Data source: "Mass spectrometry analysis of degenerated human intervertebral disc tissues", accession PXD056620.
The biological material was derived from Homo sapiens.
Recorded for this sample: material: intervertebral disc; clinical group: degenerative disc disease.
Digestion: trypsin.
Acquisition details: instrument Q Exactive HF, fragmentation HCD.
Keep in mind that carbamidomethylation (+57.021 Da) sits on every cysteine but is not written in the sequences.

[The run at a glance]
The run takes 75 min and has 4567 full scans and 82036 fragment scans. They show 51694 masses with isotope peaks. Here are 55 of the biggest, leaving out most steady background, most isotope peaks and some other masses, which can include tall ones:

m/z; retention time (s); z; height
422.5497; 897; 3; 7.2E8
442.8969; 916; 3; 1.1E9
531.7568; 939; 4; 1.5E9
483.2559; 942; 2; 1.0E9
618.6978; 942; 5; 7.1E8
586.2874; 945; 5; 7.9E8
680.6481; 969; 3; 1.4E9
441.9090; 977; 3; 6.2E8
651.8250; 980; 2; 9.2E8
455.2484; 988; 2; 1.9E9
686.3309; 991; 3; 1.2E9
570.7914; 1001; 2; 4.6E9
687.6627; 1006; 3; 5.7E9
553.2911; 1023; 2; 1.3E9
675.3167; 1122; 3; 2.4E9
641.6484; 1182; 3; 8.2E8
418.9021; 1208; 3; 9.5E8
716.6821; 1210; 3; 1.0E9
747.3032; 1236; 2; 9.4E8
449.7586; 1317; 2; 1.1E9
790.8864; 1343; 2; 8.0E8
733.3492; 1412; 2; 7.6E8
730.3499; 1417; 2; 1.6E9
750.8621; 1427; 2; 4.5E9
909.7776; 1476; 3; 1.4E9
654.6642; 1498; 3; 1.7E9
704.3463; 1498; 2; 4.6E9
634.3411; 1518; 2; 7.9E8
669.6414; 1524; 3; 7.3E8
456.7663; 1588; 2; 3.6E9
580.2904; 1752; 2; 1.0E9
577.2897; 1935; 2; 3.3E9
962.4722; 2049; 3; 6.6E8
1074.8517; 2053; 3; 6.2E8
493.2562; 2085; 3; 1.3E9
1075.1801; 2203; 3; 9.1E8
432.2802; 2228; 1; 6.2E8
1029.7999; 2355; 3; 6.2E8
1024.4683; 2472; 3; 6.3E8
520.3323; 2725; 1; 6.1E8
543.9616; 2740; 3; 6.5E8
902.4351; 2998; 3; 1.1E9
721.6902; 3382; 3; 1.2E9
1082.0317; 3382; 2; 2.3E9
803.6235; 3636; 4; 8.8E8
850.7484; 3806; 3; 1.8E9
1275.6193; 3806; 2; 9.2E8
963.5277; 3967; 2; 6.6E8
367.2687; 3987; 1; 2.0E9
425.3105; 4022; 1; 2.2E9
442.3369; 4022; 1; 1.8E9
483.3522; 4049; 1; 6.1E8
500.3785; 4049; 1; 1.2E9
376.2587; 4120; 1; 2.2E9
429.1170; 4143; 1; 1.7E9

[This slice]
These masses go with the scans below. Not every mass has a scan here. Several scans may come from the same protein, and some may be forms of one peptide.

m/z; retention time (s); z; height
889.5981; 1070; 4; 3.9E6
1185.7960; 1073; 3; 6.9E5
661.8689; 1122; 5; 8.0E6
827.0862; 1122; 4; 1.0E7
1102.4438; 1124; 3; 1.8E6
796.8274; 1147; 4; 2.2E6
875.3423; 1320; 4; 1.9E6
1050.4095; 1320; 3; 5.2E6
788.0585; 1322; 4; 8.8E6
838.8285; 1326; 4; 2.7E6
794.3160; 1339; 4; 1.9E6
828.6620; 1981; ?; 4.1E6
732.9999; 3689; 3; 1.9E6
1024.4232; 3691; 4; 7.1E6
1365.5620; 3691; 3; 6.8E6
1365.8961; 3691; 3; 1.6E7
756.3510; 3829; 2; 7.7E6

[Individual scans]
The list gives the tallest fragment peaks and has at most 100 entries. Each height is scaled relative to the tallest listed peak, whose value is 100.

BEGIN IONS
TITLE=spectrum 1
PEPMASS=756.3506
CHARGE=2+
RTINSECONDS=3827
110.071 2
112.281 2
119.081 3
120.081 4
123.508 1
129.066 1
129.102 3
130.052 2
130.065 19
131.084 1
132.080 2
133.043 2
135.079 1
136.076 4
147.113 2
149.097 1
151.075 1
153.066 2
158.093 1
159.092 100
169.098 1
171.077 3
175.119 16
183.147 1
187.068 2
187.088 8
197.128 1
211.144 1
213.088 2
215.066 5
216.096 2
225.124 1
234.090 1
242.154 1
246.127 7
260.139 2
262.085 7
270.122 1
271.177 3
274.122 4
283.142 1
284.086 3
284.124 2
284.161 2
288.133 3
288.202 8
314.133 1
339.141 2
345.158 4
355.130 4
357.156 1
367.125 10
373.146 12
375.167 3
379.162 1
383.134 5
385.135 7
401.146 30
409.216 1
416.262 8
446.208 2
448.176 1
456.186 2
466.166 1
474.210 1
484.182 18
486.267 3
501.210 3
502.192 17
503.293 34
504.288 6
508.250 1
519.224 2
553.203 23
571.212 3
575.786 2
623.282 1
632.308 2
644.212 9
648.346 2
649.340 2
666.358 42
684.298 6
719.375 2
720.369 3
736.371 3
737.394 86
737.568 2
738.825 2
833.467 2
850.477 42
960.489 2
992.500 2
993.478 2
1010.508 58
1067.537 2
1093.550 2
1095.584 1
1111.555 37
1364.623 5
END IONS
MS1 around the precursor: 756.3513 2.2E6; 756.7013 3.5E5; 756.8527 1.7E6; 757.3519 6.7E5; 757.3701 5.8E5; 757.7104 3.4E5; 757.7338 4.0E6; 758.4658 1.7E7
Labelled peaks:
m/z 133.04: C(cam) immonium
m/z 136.08: Y immonium
m/z 158.09: y1-NH3
m/z 159.09: W immonium
m/z 175.12: y1
m/z 187.07: a2
m/z 215.07: b2
m/z 216.10: internal SQ
m/z 234.09: internal TC-CO
m/z 246.13: internal CI-CO
m/z 260.14: internal WT-CO
m/z 262.09: internal TC
m/z 270.12: internal WT-H2O
m/z 271.18: y2-NH3
m/z 274.12: internal CI
m/z 288.13: internal WT
m/z 288.20: y2
m/z 345.16: internal CIA
m/z 357.16: internal TCI-H2O
m/z 373.15: a3
m/z 375.17: internal TCI
m/z 379.16: internal YSQ
m/z 383.13: b3-H2O
m/z 401.15: b3
m/z 416.26: y3
m/z 446.21: internal TCIA
m/z 484.18: b4-H2O
m/z 486.27: y4-NH3
m/z 502.19: b4
m/z 503.29: y4
m/z 644.21: b5-H2O
m/z 648.35: y5-H2O
m/z 666.36: y5
m/z 720.37: y6-NH3
m/z 737.39: y6
m/z 850.48: y7
m/z 992.50: y8-H2O
m/z 993.48: y8-NH3
m/z 1010.51: y8
m/z 1093.55: y9-H2O
m/z 1111.56: y9
Best hit: (fo)-GEWTCIAYSQLR
Confidence: 90%
Source protein: Fibronectin (FN1, P02751)

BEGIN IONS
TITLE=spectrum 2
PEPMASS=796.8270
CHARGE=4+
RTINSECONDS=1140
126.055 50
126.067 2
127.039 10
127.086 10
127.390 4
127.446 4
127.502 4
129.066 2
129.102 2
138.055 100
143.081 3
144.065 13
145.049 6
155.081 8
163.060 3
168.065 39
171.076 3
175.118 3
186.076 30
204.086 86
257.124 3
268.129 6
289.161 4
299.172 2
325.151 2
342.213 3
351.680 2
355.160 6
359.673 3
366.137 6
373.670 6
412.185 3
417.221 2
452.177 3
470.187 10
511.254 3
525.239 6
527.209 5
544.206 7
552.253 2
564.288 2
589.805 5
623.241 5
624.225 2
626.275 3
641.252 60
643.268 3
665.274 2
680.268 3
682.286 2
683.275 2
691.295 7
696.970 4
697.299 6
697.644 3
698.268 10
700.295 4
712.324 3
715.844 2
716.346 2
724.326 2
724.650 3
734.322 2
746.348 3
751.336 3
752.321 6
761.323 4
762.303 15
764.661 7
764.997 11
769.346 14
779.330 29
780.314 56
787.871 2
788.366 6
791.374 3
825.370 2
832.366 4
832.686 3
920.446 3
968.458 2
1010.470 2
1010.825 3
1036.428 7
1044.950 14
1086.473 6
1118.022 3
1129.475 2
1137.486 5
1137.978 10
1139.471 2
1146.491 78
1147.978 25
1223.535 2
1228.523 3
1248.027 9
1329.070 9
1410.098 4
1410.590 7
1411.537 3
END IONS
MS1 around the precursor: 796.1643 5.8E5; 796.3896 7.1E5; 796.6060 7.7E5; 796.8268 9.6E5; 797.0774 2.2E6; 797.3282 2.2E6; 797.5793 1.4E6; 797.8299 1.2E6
Labelled peaks:
m/z 138.06: HexNAc fragment oxonium
m/z 144.07: HexNAc fragment oxonium
m/z 168.07: HexNAc-2H2O oxonium
m/z 175.12: y1
m/z 186.08: HexNAc-H2O oxonium
m/z 204.09: HexNAc oxonium
m/z 366.14: HexHexNAc oxonium
m/z 373.67: b6^2
m/z 417.22: y4
m/z 552.25: b4
m/z 564.29: y5
m/z 696.97: Y0^3
m/z 697.30: Y0^3 isotope
m/z 724.33: y6
m/z 764.66: Y1^3
m/z 765.00: Y1^3 isotope
m/z 825.37: y7
m/z 832.37: Y2^3
m/z 1044.95: Y0^2
m/z 1146.49: Y1^2
m/z 1248.03: Y2^2
m/z 1329.07: Y3^2
m/z 1410.10: Y4^2
m/z 1410.59: Y4^2 isotope
Best hit: RHEEGHMLN(HexNAc3Hex3)CTCFGQGR
Confidence: 90%
Source protein: Fibronectin (FN1, P02751)

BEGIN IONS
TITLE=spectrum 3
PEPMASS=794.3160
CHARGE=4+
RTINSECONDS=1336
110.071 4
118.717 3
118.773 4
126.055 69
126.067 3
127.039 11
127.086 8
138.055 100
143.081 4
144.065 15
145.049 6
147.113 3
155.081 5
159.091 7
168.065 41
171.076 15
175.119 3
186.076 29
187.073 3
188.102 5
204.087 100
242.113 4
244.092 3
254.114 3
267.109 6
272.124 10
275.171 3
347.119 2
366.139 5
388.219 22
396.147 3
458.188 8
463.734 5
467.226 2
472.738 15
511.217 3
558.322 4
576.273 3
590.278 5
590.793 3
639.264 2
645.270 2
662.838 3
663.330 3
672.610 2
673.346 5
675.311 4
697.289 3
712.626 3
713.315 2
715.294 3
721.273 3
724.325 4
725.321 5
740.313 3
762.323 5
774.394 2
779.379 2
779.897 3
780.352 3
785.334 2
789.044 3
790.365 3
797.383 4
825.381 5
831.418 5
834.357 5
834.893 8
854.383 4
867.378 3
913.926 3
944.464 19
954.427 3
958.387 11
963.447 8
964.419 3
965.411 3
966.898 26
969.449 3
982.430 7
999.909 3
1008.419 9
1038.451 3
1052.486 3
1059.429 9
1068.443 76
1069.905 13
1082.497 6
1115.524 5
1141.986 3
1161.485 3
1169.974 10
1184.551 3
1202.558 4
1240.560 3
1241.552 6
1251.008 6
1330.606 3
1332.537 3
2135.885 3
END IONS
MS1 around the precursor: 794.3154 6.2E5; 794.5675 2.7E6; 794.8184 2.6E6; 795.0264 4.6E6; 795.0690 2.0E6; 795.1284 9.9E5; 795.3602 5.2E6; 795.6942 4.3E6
Labelled peaks:
m/z 110.07: H immonium
m/z 138.06: HexNAc fragment oxonium
m/z 144.07: HexNAc fragment oxonium
m/z 168.07: HexNAc-2H2O oxonium
m/z 175.12: y1
m/z 186.08: HexNAc-H2O oxonium
m/z 187.07: internal EG
m/z 204.09: HexNAc oxonium
m/z 267.11: b2
m/z 366.14: HexHexNAc oxonium
m/z 396.15: b3
m/z 712.63: Y1^3
m/z 721.27: b6
m/z 724.33: y6
m/z 834.36: b7
m/z 966.90: Y0^2
m/z 1068.44: Y1^2
m/z 1169.97: Y2^2
m/z 1251.01: Y3^2
m/z 2135.89: Y1
Best hit: HEEGHMLNCTCFGQGR with an N-glycan of about 1241 Da, composition not settled
Confidence: 90%
Source protein: Fibronectin (FN1, P02751)

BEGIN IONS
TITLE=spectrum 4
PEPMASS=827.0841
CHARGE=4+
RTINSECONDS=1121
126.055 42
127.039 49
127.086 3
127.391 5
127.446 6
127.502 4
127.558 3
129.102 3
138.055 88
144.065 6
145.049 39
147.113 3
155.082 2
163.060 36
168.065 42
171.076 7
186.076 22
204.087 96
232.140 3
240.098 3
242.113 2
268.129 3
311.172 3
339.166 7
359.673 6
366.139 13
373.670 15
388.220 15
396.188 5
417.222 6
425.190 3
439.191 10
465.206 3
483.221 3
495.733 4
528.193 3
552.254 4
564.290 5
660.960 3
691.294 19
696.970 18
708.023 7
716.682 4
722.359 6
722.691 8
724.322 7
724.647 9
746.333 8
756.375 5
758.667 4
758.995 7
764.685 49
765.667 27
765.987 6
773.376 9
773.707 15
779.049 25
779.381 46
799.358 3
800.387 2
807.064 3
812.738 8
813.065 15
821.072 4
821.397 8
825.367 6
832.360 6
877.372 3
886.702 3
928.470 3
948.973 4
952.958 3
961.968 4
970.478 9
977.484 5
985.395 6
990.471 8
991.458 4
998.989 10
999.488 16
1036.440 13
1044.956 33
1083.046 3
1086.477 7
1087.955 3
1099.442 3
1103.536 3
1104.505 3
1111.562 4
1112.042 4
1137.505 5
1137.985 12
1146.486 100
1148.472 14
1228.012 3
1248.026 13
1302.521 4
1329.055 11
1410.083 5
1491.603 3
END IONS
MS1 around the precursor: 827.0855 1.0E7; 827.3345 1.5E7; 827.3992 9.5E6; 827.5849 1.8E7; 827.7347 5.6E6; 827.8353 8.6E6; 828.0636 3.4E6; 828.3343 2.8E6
Labelled peaks:
m/z 138.06: HexNAc fragment oxonium
m/z 144.07: HexNAc fragment oxonium
m/z 168.07: HexNAc-2H2O oxonium
m/z 186.08: HexNAc-H2O oxonium
m/z 204.09: HexNAc oxonium
m/z 232.14: y2
m/z 366.14: HexHexNAc oxonium
m/z 373.67: b6^2
m/z 417.22: y4
m/z 439.19: b7^2
m/z 495.73: b8^2
m/z 528.19: Hex2HexNAc oxonium
m/z 552.25: b4
m/z 564.29: y5
m/z 696.97: Y0^3
m/z 724.32: y6
m/z 746.33: b6
m/z 825.37: y7
m/z 832.36: Y2^3
m/z 877.37: b7
m/z 985.40: y8
m/z 1044.96: Y0^2
m/z 1099.44: y9
m/z 1104.51: b9
m/z 1146.49: Y1^2
m/z 1248.03: Y2^2
m/z 1329.06: Y3^2
m/z 1410.08: Y4^2
Best hit: RHEEGHMLN(HexNAc2Hex5)CTCFGQGR
Confidence: 90%
Source protein: Fibronectin (FN1, P02751)

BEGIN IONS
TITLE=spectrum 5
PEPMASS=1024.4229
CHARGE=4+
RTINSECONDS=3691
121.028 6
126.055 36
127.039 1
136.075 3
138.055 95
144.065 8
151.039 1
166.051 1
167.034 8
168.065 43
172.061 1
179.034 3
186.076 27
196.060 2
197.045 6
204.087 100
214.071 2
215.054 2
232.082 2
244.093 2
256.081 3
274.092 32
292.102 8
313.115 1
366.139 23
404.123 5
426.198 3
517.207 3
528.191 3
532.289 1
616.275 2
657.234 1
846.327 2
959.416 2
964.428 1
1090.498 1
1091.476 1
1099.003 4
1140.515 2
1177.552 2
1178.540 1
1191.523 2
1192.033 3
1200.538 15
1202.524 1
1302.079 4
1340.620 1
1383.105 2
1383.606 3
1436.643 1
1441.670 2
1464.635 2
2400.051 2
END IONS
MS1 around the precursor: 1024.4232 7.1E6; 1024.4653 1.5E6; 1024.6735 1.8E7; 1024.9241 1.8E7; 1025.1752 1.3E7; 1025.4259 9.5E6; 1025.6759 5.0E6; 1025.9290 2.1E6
Labelled peaks:
m/z 136.08: Y immonium
m/z 138.06: HexNAc fragment oxonium
m/z 144.07: HexNAc fragment oxonium
m/z 168.07: HexNAc-2H2O oxonium
m/z 186.08: HexNAc-H2O oxonium
m/z 204.09: HexNAc oxonium
m/z 244.09: b2
m/z 274.09: NeuAc-H2O oxonium
m/z 292.10: NeuAc oxonium
m/z 366.14: HexHexNAc oxonium
m/z 404.12: b3
m/z 517.21: b4
m/z 528.19: Hex2HexNAc oxonium
m/z 532.29: y4
m/z 616.28: b5
m/z 657.23: HexHexNAcNeuAc oxonium
m/z 846.33: b7
m/z 959.42: b8
m/z 1099.00: Y0^2
m/z 1200.54: Y1^2
m/z 1302.08: Y2^2
m/z 1383.11: Y3^2
m/z 1383.61: Y3^2 isotope
m/z 1436.64: b12
m/z 2400.05: Y1
Best hit: DQCIVDDITYNVNDTFHK plus an N-glycan near 1898 Da; its composition is open
Confidence: 90%
Source protein: Fibronectin (FN1, P02751)

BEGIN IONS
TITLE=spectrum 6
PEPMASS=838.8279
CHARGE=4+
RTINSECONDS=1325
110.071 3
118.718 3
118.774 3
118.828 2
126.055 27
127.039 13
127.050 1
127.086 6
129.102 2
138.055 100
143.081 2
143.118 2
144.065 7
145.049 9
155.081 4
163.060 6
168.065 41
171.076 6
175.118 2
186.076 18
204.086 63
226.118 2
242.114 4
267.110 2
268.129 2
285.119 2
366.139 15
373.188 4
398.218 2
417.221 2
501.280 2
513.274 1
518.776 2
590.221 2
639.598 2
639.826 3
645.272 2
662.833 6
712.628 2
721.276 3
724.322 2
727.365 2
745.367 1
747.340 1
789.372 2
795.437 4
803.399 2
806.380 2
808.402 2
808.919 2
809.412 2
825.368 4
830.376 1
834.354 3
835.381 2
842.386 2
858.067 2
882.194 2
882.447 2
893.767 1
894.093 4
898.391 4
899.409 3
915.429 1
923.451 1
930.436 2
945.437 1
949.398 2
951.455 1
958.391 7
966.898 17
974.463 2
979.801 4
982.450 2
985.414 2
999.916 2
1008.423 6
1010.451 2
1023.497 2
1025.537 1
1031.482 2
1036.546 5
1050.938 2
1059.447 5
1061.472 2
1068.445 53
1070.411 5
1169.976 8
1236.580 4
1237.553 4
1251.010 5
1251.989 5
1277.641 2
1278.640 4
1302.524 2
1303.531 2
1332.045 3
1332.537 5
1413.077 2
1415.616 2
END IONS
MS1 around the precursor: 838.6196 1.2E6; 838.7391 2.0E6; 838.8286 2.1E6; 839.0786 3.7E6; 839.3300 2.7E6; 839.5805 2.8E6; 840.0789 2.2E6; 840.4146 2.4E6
Labelled peaks:
m/z 110.07: H immonium
m/z 138.06: HexNAc fragment oxonium
m/z 144.07: HexNAc fragment oxonium
m/z 168.07: HexNAc-2H2O oxonium
m/z 175.12: y1
m/z 186.08: HexNAc-H2O oxonium
m/z 204.09: HexNAc oxonium
m/z 267.11: b2
m/z 366.14: HexHexNAc oxonium
m/z 417.22: y4
m/z 590.22: b5
m/z 712.63: Y1^3
m/z 721.28: b6
m/z 724.32: y6
m/z 825.37: y7
m/z 834.35: b7
m/z 966.90: Y0^2
m/z 985.41: y8
m/z 1068.45: Y1^2
m/z 1169.98: Y2^2
m/z 1251.01: Y3^2
m/z 1332.05: Y4^2
m/z 1332.54: Y4^2 isotope
m/z 1413.08: Y5^2
Best hit: HEEGHMLN(HexNAc3Hex5)CTCFGQGR
Confidence: 90%
Source protein: Fibronectin (FN1, P02751)

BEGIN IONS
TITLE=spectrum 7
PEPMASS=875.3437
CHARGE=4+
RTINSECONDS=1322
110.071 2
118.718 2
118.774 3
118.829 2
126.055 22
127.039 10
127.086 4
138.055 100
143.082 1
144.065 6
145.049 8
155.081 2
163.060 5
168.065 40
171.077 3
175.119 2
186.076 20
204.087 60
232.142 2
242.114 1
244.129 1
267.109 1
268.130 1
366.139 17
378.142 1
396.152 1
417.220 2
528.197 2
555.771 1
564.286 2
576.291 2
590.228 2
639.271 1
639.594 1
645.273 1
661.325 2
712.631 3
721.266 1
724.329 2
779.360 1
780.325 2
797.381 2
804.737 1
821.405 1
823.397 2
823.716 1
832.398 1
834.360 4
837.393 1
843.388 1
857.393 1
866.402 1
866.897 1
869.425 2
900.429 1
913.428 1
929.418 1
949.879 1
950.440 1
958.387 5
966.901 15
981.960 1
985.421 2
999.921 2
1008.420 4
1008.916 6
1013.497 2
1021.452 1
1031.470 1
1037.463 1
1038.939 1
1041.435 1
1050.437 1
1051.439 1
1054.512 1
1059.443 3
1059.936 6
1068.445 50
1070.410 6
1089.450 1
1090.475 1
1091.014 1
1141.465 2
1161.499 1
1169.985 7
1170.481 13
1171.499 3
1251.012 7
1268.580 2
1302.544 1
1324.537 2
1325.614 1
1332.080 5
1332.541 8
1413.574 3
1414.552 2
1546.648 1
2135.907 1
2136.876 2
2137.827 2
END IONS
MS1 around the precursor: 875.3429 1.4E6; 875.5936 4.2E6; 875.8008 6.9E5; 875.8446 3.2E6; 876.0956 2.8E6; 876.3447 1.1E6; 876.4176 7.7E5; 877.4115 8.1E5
Labelled peaks:
m/z 110.07: H immonium
m/z 138.06: HexNAc fragment oxonium
m/z 144.07: HexNAc fragment oxonium
m/z 168.07: HexNAc-2H2O oxonium
m/z 175.12: y1
m/z 186.08: HexNAc-H2O oxonium
m/z 204.09: HexNAc oxonium
m/z 232.14: y2
m/z 267.11: b2
m/z 366.14: HexHexNAc oxonium
m/z 378.14: b3-H2O
m/z 396.15: b3
m/z 417.22: y4
m/z 528.20: Hex2HexNAc oxonium
m/z 564.29: y5
m/z 590.23: b5
m/z 712.63: Y1^3
m/z 721.27: b6
m/z 724.33: y6
m/z 780.33: Y2^3
m/z 834.36: b7
m/z 966.90: Y0^2
m/z 1068.45: Y1^2
m/z 1141.47: Y1+Fuc^2
m/z 1169.99: Y2^2
m/z 1170.48: Y2^2 isotope
m/z 1251.01: Y3^2
m/z 2135.91: Y1
Best hit: HEEGHMLN(HexNAc3Hex5Fuc1)CTCFGQGR
Confidence: 90%
Source protein: Fibronectin (FN1, P02751)

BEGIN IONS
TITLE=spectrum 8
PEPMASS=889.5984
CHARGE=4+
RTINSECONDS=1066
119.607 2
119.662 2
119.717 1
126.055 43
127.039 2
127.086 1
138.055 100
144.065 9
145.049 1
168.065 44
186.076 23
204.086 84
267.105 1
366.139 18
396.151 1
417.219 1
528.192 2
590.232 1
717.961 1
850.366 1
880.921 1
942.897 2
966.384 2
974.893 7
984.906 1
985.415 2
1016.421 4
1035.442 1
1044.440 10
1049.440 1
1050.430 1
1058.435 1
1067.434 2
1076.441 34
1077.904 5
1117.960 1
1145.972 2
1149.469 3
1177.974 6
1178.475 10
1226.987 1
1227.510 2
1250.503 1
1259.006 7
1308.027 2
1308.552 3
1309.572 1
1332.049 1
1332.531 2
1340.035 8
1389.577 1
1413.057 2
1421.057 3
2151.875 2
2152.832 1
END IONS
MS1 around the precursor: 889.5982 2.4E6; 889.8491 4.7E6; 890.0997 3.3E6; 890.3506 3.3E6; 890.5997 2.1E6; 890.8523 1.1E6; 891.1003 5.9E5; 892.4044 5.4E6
Labelled peaks:
m/z 138.06: HexNAc fragment oxonium
m/z 144.07: HexNAc fragment oxonium
m/z 168.07: HexNAc-2H2O oxonium
m/z 186.08: HexNAc-H2O oxonium
m/z 204.09: HexNAc oxonium
m/z 267.11: b2
m/z 366.14: HexHexNAc oxonium
m/z 396.15: b3
m/z 417.22: y4
m/z 528.19: Hex2HexNAc oxonium
m/z 590.23: b5
m/z 717.96: Y1^3
m/z 850.37: b7
m/z 974.89: Y0^2
m/z 985.42: y8
m/z 1076.44: Y1^2
m/z 1149.47: Y1+Fuc^2
m/z 1177.97: Y2^2
m/z 1178.48: Y2^2 isotope
m/z 1259.01: Y3^2
m/z 1340.04: Y4^2
m/z 1421.06: Y5^2
m/z 2151.88: Y1
Best hit: HEEGHM(ox)LN(HexNAc4Hex4Fuc1)CTCFGQGR
Confidence: 90%
Source protein: Fibronectin (FN1, P02751)

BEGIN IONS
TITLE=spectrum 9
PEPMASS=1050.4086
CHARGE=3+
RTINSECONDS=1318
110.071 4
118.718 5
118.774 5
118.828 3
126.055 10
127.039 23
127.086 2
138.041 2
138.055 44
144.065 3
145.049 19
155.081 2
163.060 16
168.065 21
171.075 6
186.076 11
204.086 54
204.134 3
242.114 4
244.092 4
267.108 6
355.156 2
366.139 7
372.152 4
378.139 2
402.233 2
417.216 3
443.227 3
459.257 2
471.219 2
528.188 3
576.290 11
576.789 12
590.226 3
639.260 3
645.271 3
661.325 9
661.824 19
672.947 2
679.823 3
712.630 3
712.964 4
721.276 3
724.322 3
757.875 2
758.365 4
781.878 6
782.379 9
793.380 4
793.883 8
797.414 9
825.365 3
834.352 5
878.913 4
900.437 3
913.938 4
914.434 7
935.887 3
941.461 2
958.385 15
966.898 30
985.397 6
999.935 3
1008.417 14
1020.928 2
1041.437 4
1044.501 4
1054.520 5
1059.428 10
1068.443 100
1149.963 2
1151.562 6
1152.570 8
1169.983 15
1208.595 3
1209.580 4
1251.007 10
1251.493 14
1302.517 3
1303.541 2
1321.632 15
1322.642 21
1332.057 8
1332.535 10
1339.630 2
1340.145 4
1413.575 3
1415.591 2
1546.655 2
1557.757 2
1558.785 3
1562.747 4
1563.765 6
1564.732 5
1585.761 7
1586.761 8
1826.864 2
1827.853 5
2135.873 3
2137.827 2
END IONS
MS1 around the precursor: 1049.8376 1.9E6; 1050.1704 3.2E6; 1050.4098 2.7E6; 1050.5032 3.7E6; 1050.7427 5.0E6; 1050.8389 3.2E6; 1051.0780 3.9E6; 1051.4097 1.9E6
Labelled peaks:
m/z 110.07: H immonium
m/z 138.06: HexNAc fragment oxonium
m/z 144.07: HexNAc fragment oxonium
m/z 168.07: HexNAc-2H2O oxonium
m/z 186.08: HexNAc-H2O oxonium
m/z 204.09: HexNAc oxonium
m/z 267.11: b2
m/z 366.14: HexHexNAc oxonium
m/z 378.14: b3-H2O
m/z 417.22: y4
m/z 528.19: Hex2HexNAc oxonium
m/z 590.23: b5
m/z 712.63: Y1^3
m/z 712.96: Y1^3 isotope
m/z 721.28: b6
m/z 724.32: y6
m/z 825.37: y7
m/z 834.35: b7
m/z 966.90: Y0^2
m/z 985.40: y8
m/z 1068.44: Y1^2
m/z 1169.98: Y2^2
m/z 1251.01: Y3^2
m/z 1332.06: Y4^2
m/z 2135.87: Y1
Best hit: HEEGHMLN(HexNAc2Hex5)CTCFGQGR
Confidence: 90%
Source protein: Fibronectin (FN1, P02751)

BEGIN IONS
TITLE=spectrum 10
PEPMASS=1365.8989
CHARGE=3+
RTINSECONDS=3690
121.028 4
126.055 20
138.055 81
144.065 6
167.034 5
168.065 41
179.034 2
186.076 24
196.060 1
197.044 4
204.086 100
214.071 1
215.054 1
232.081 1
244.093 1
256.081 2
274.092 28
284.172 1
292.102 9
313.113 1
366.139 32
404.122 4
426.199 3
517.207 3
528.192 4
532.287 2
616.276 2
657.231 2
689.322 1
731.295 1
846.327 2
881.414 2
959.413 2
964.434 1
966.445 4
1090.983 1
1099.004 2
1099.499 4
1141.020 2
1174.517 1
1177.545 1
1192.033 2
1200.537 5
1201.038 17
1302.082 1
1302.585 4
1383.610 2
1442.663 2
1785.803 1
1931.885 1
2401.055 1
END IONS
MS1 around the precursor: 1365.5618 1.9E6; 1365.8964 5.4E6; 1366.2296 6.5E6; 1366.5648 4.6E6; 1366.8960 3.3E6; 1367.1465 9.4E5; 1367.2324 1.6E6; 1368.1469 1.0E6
Labelled peaks:
m/z 138.06: HexNAc fragment oxonium
m/z 144.07: HexNAc fragment oxonium
m/z 168.07: HexNAc-2H2O oxonium
m/z 186.08: HexNAc-H2O oxonium
m/z 204.09: HexNAc oxonium
m/z 244.09: b2
m/z 284.17: y2
m/z 366.14: HexHexNAc oxonium
m/z 404.12: b3
m/z 517.21: b4
m/z 528.19: Hex2HexNAc oxonium
m/z 532.29: y4
m/z 616.28: b5
m/z 731.30: b6
m/z 846.33: b7
m/z 959.41: b8
m/z 1099.00: Y0^2
m/z 1099.50: Y0^2 isotope
m/z 1200.54: Y1^2
m/z 1302.08: Y2^2
Best hit: DQCIVDDITYNVNDTFHK, glycosylated (about 1899 Da of glycan, composition uncertain)
Confidence: 90%
Source protein: Fibronectin (FN1, P02751)

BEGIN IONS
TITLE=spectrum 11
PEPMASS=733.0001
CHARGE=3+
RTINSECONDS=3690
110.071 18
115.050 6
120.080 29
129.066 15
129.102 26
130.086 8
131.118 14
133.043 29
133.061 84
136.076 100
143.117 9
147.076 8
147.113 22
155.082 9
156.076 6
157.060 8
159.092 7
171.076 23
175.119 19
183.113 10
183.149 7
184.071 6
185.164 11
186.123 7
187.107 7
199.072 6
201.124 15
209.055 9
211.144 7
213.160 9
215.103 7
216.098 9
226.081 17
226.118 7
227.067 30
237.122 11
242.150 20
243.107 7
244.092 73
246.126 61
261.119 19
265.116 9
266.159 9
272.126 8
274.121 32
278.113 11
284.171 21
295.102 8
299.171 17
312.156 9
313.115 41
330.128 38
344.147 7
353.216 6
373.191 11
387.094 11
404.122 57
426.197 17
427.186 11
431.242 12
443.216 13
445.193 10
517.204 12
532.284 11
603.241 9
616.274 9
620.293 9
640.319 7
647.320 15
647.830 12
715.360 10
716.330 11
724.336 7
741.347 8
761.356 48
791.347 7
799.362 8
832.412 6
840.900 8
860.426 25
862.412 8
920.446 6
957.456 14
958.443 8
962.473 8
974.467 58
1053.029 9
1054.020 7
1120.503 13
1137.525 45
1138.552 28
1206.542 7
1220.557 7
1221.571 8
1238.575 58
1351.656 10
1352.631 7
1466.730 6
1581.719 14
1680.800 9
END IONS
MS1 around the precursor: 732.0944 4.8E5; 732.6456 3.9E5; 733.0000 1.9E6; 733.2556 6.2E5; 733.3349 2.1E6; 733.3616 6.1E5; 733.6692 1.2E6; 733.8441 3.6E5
Labelled peaks:
m/z 110.07: H immonium
m/z 120.08: F immonium
m/z 129.10: y1-H2O
m/z 130.09: y1-NH3
m/z 133.04: C(cam) immonium
m/z 136.08: Y immonium
m/z 147.11: y1
m/z 185.16: internal IV-CO
m/z 187.11: internal VD-CO
m/z 213.16: internal IV
m/z 215.10: internal VD
m/z 216.10: a2
m/z 226.08: b2-H2O
m/z 227.07: b2-NH3
m/z 237.12: internal TY-CO
m/z 244.09: b2
m/z 246.13: internal CI-CO
m/z 265.12: internal TY
m/z 266.16: y2-H2O
m/z 274.12: internal CI
m/z 278.11: internal YN
m/z 284.17: y2
m/z 330.13: internal VDD
m/z 344.15: internal DDI
m/z 373.19: internal CIV
m/z 387.09: b3-NH3
m/z 404.12: b3
m/z 431.24: y3
m/z 443.22: internal IVDD
m/z 445.19: internal DDIT
m/z 517.20: b4
m/z 532.28: y4
m/z 616.27: b5
m/z 647.32: y5
m/z 761.36: y6
m/z 791.35: y13^2
m/z 840.90: y14^2
m/z 860.43: y7
m/z 957.46: y8-NH3
m/z 974.47: y8
m/z 1120.50: y9-NH3
m/z 1137.53: y9
m/z 1220.56: y10-H2O
m/z 1221.57: y10-NH3
m/z 1238.58: y10
m/z 1351.66: y11
m/z 1581.72: y13
m/z 1680.80: y14
Best hit: DQCIVDDITYNVNDTFHK
Confidence: 99%
Source protein: Fibronectin (FN1, P02751)

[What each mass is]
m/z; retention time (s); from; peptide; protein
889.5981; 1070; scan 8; HEEGHM(ox)LN(HexNAc4Hex4Fuc1)CTCFGQGR; FN1
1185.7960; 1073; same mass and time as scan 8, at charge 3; HEEGHM(ox)LN(HexNAc4Hex4Fuc1)CTCFGQGR; FN1
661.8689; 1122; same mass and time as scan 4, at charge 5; RHEEGHMLN(HexNAc2Hex5)CTCFGQGR; FN1
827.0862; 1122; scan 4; RHEEGHMLN(HexNAc2Hex5)CTCFGQGR; FN1
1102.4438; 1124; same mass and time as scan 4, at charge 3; RHEEGHMLN(HexNAc2Hex5)CTCFGQGR; FN1
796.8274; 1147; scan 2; RHEEGHMLN(HexNAc3Hex3)CTCFGQGR; FN1
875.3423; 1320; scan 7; HEEGHMLN(HexNAc3Hex5Fuc1)CTCFGQGR; FN1
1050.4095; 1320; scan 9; HEEGHMLN(HexNAc2Hex5)CTCFGQGR; FN1
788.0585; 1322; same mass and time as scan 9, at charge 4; HEEGHMLN(HexNAc2Hex5)CTCFGQGR; FN1
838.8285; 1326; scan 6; HEEGHMLN(HexNAc3Hex5)CTCFGQGR; FN1
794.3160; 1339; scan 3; HEEGHMLNCTCFGQGR with an N-glycan of about 1241 Da, composition not settled; FN1
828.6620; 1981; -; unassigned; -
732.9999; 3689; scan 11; DQCIVDDITYNVNDTFHK; FN1
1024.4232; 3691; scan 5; DQCIVDDITYNVNDTFHK carrying about 1898 Da of N-glycan of unsettled composition; FN1
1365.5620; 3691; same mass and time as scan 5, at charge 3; DQCIVDDITYNVNDTFHK carrying about 1898 Da of N-glycan of unsettled composition; FN1
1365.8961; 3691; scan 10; DQCIVDDITYNVNDTFHK, glycosylated (about 1899 Da of glycan, composition uncertain); FN1
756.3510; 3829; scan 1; (fo)-GEWTCIAYSQLR; FN1

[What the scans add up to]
- Scans 1, 2, 3, 4, 5, 6, 7, 8, 9, 10 and 11: 4 peptides of Fibronectin (FN1, P02751). These scans cover residues 504-550 of its 2477 residues.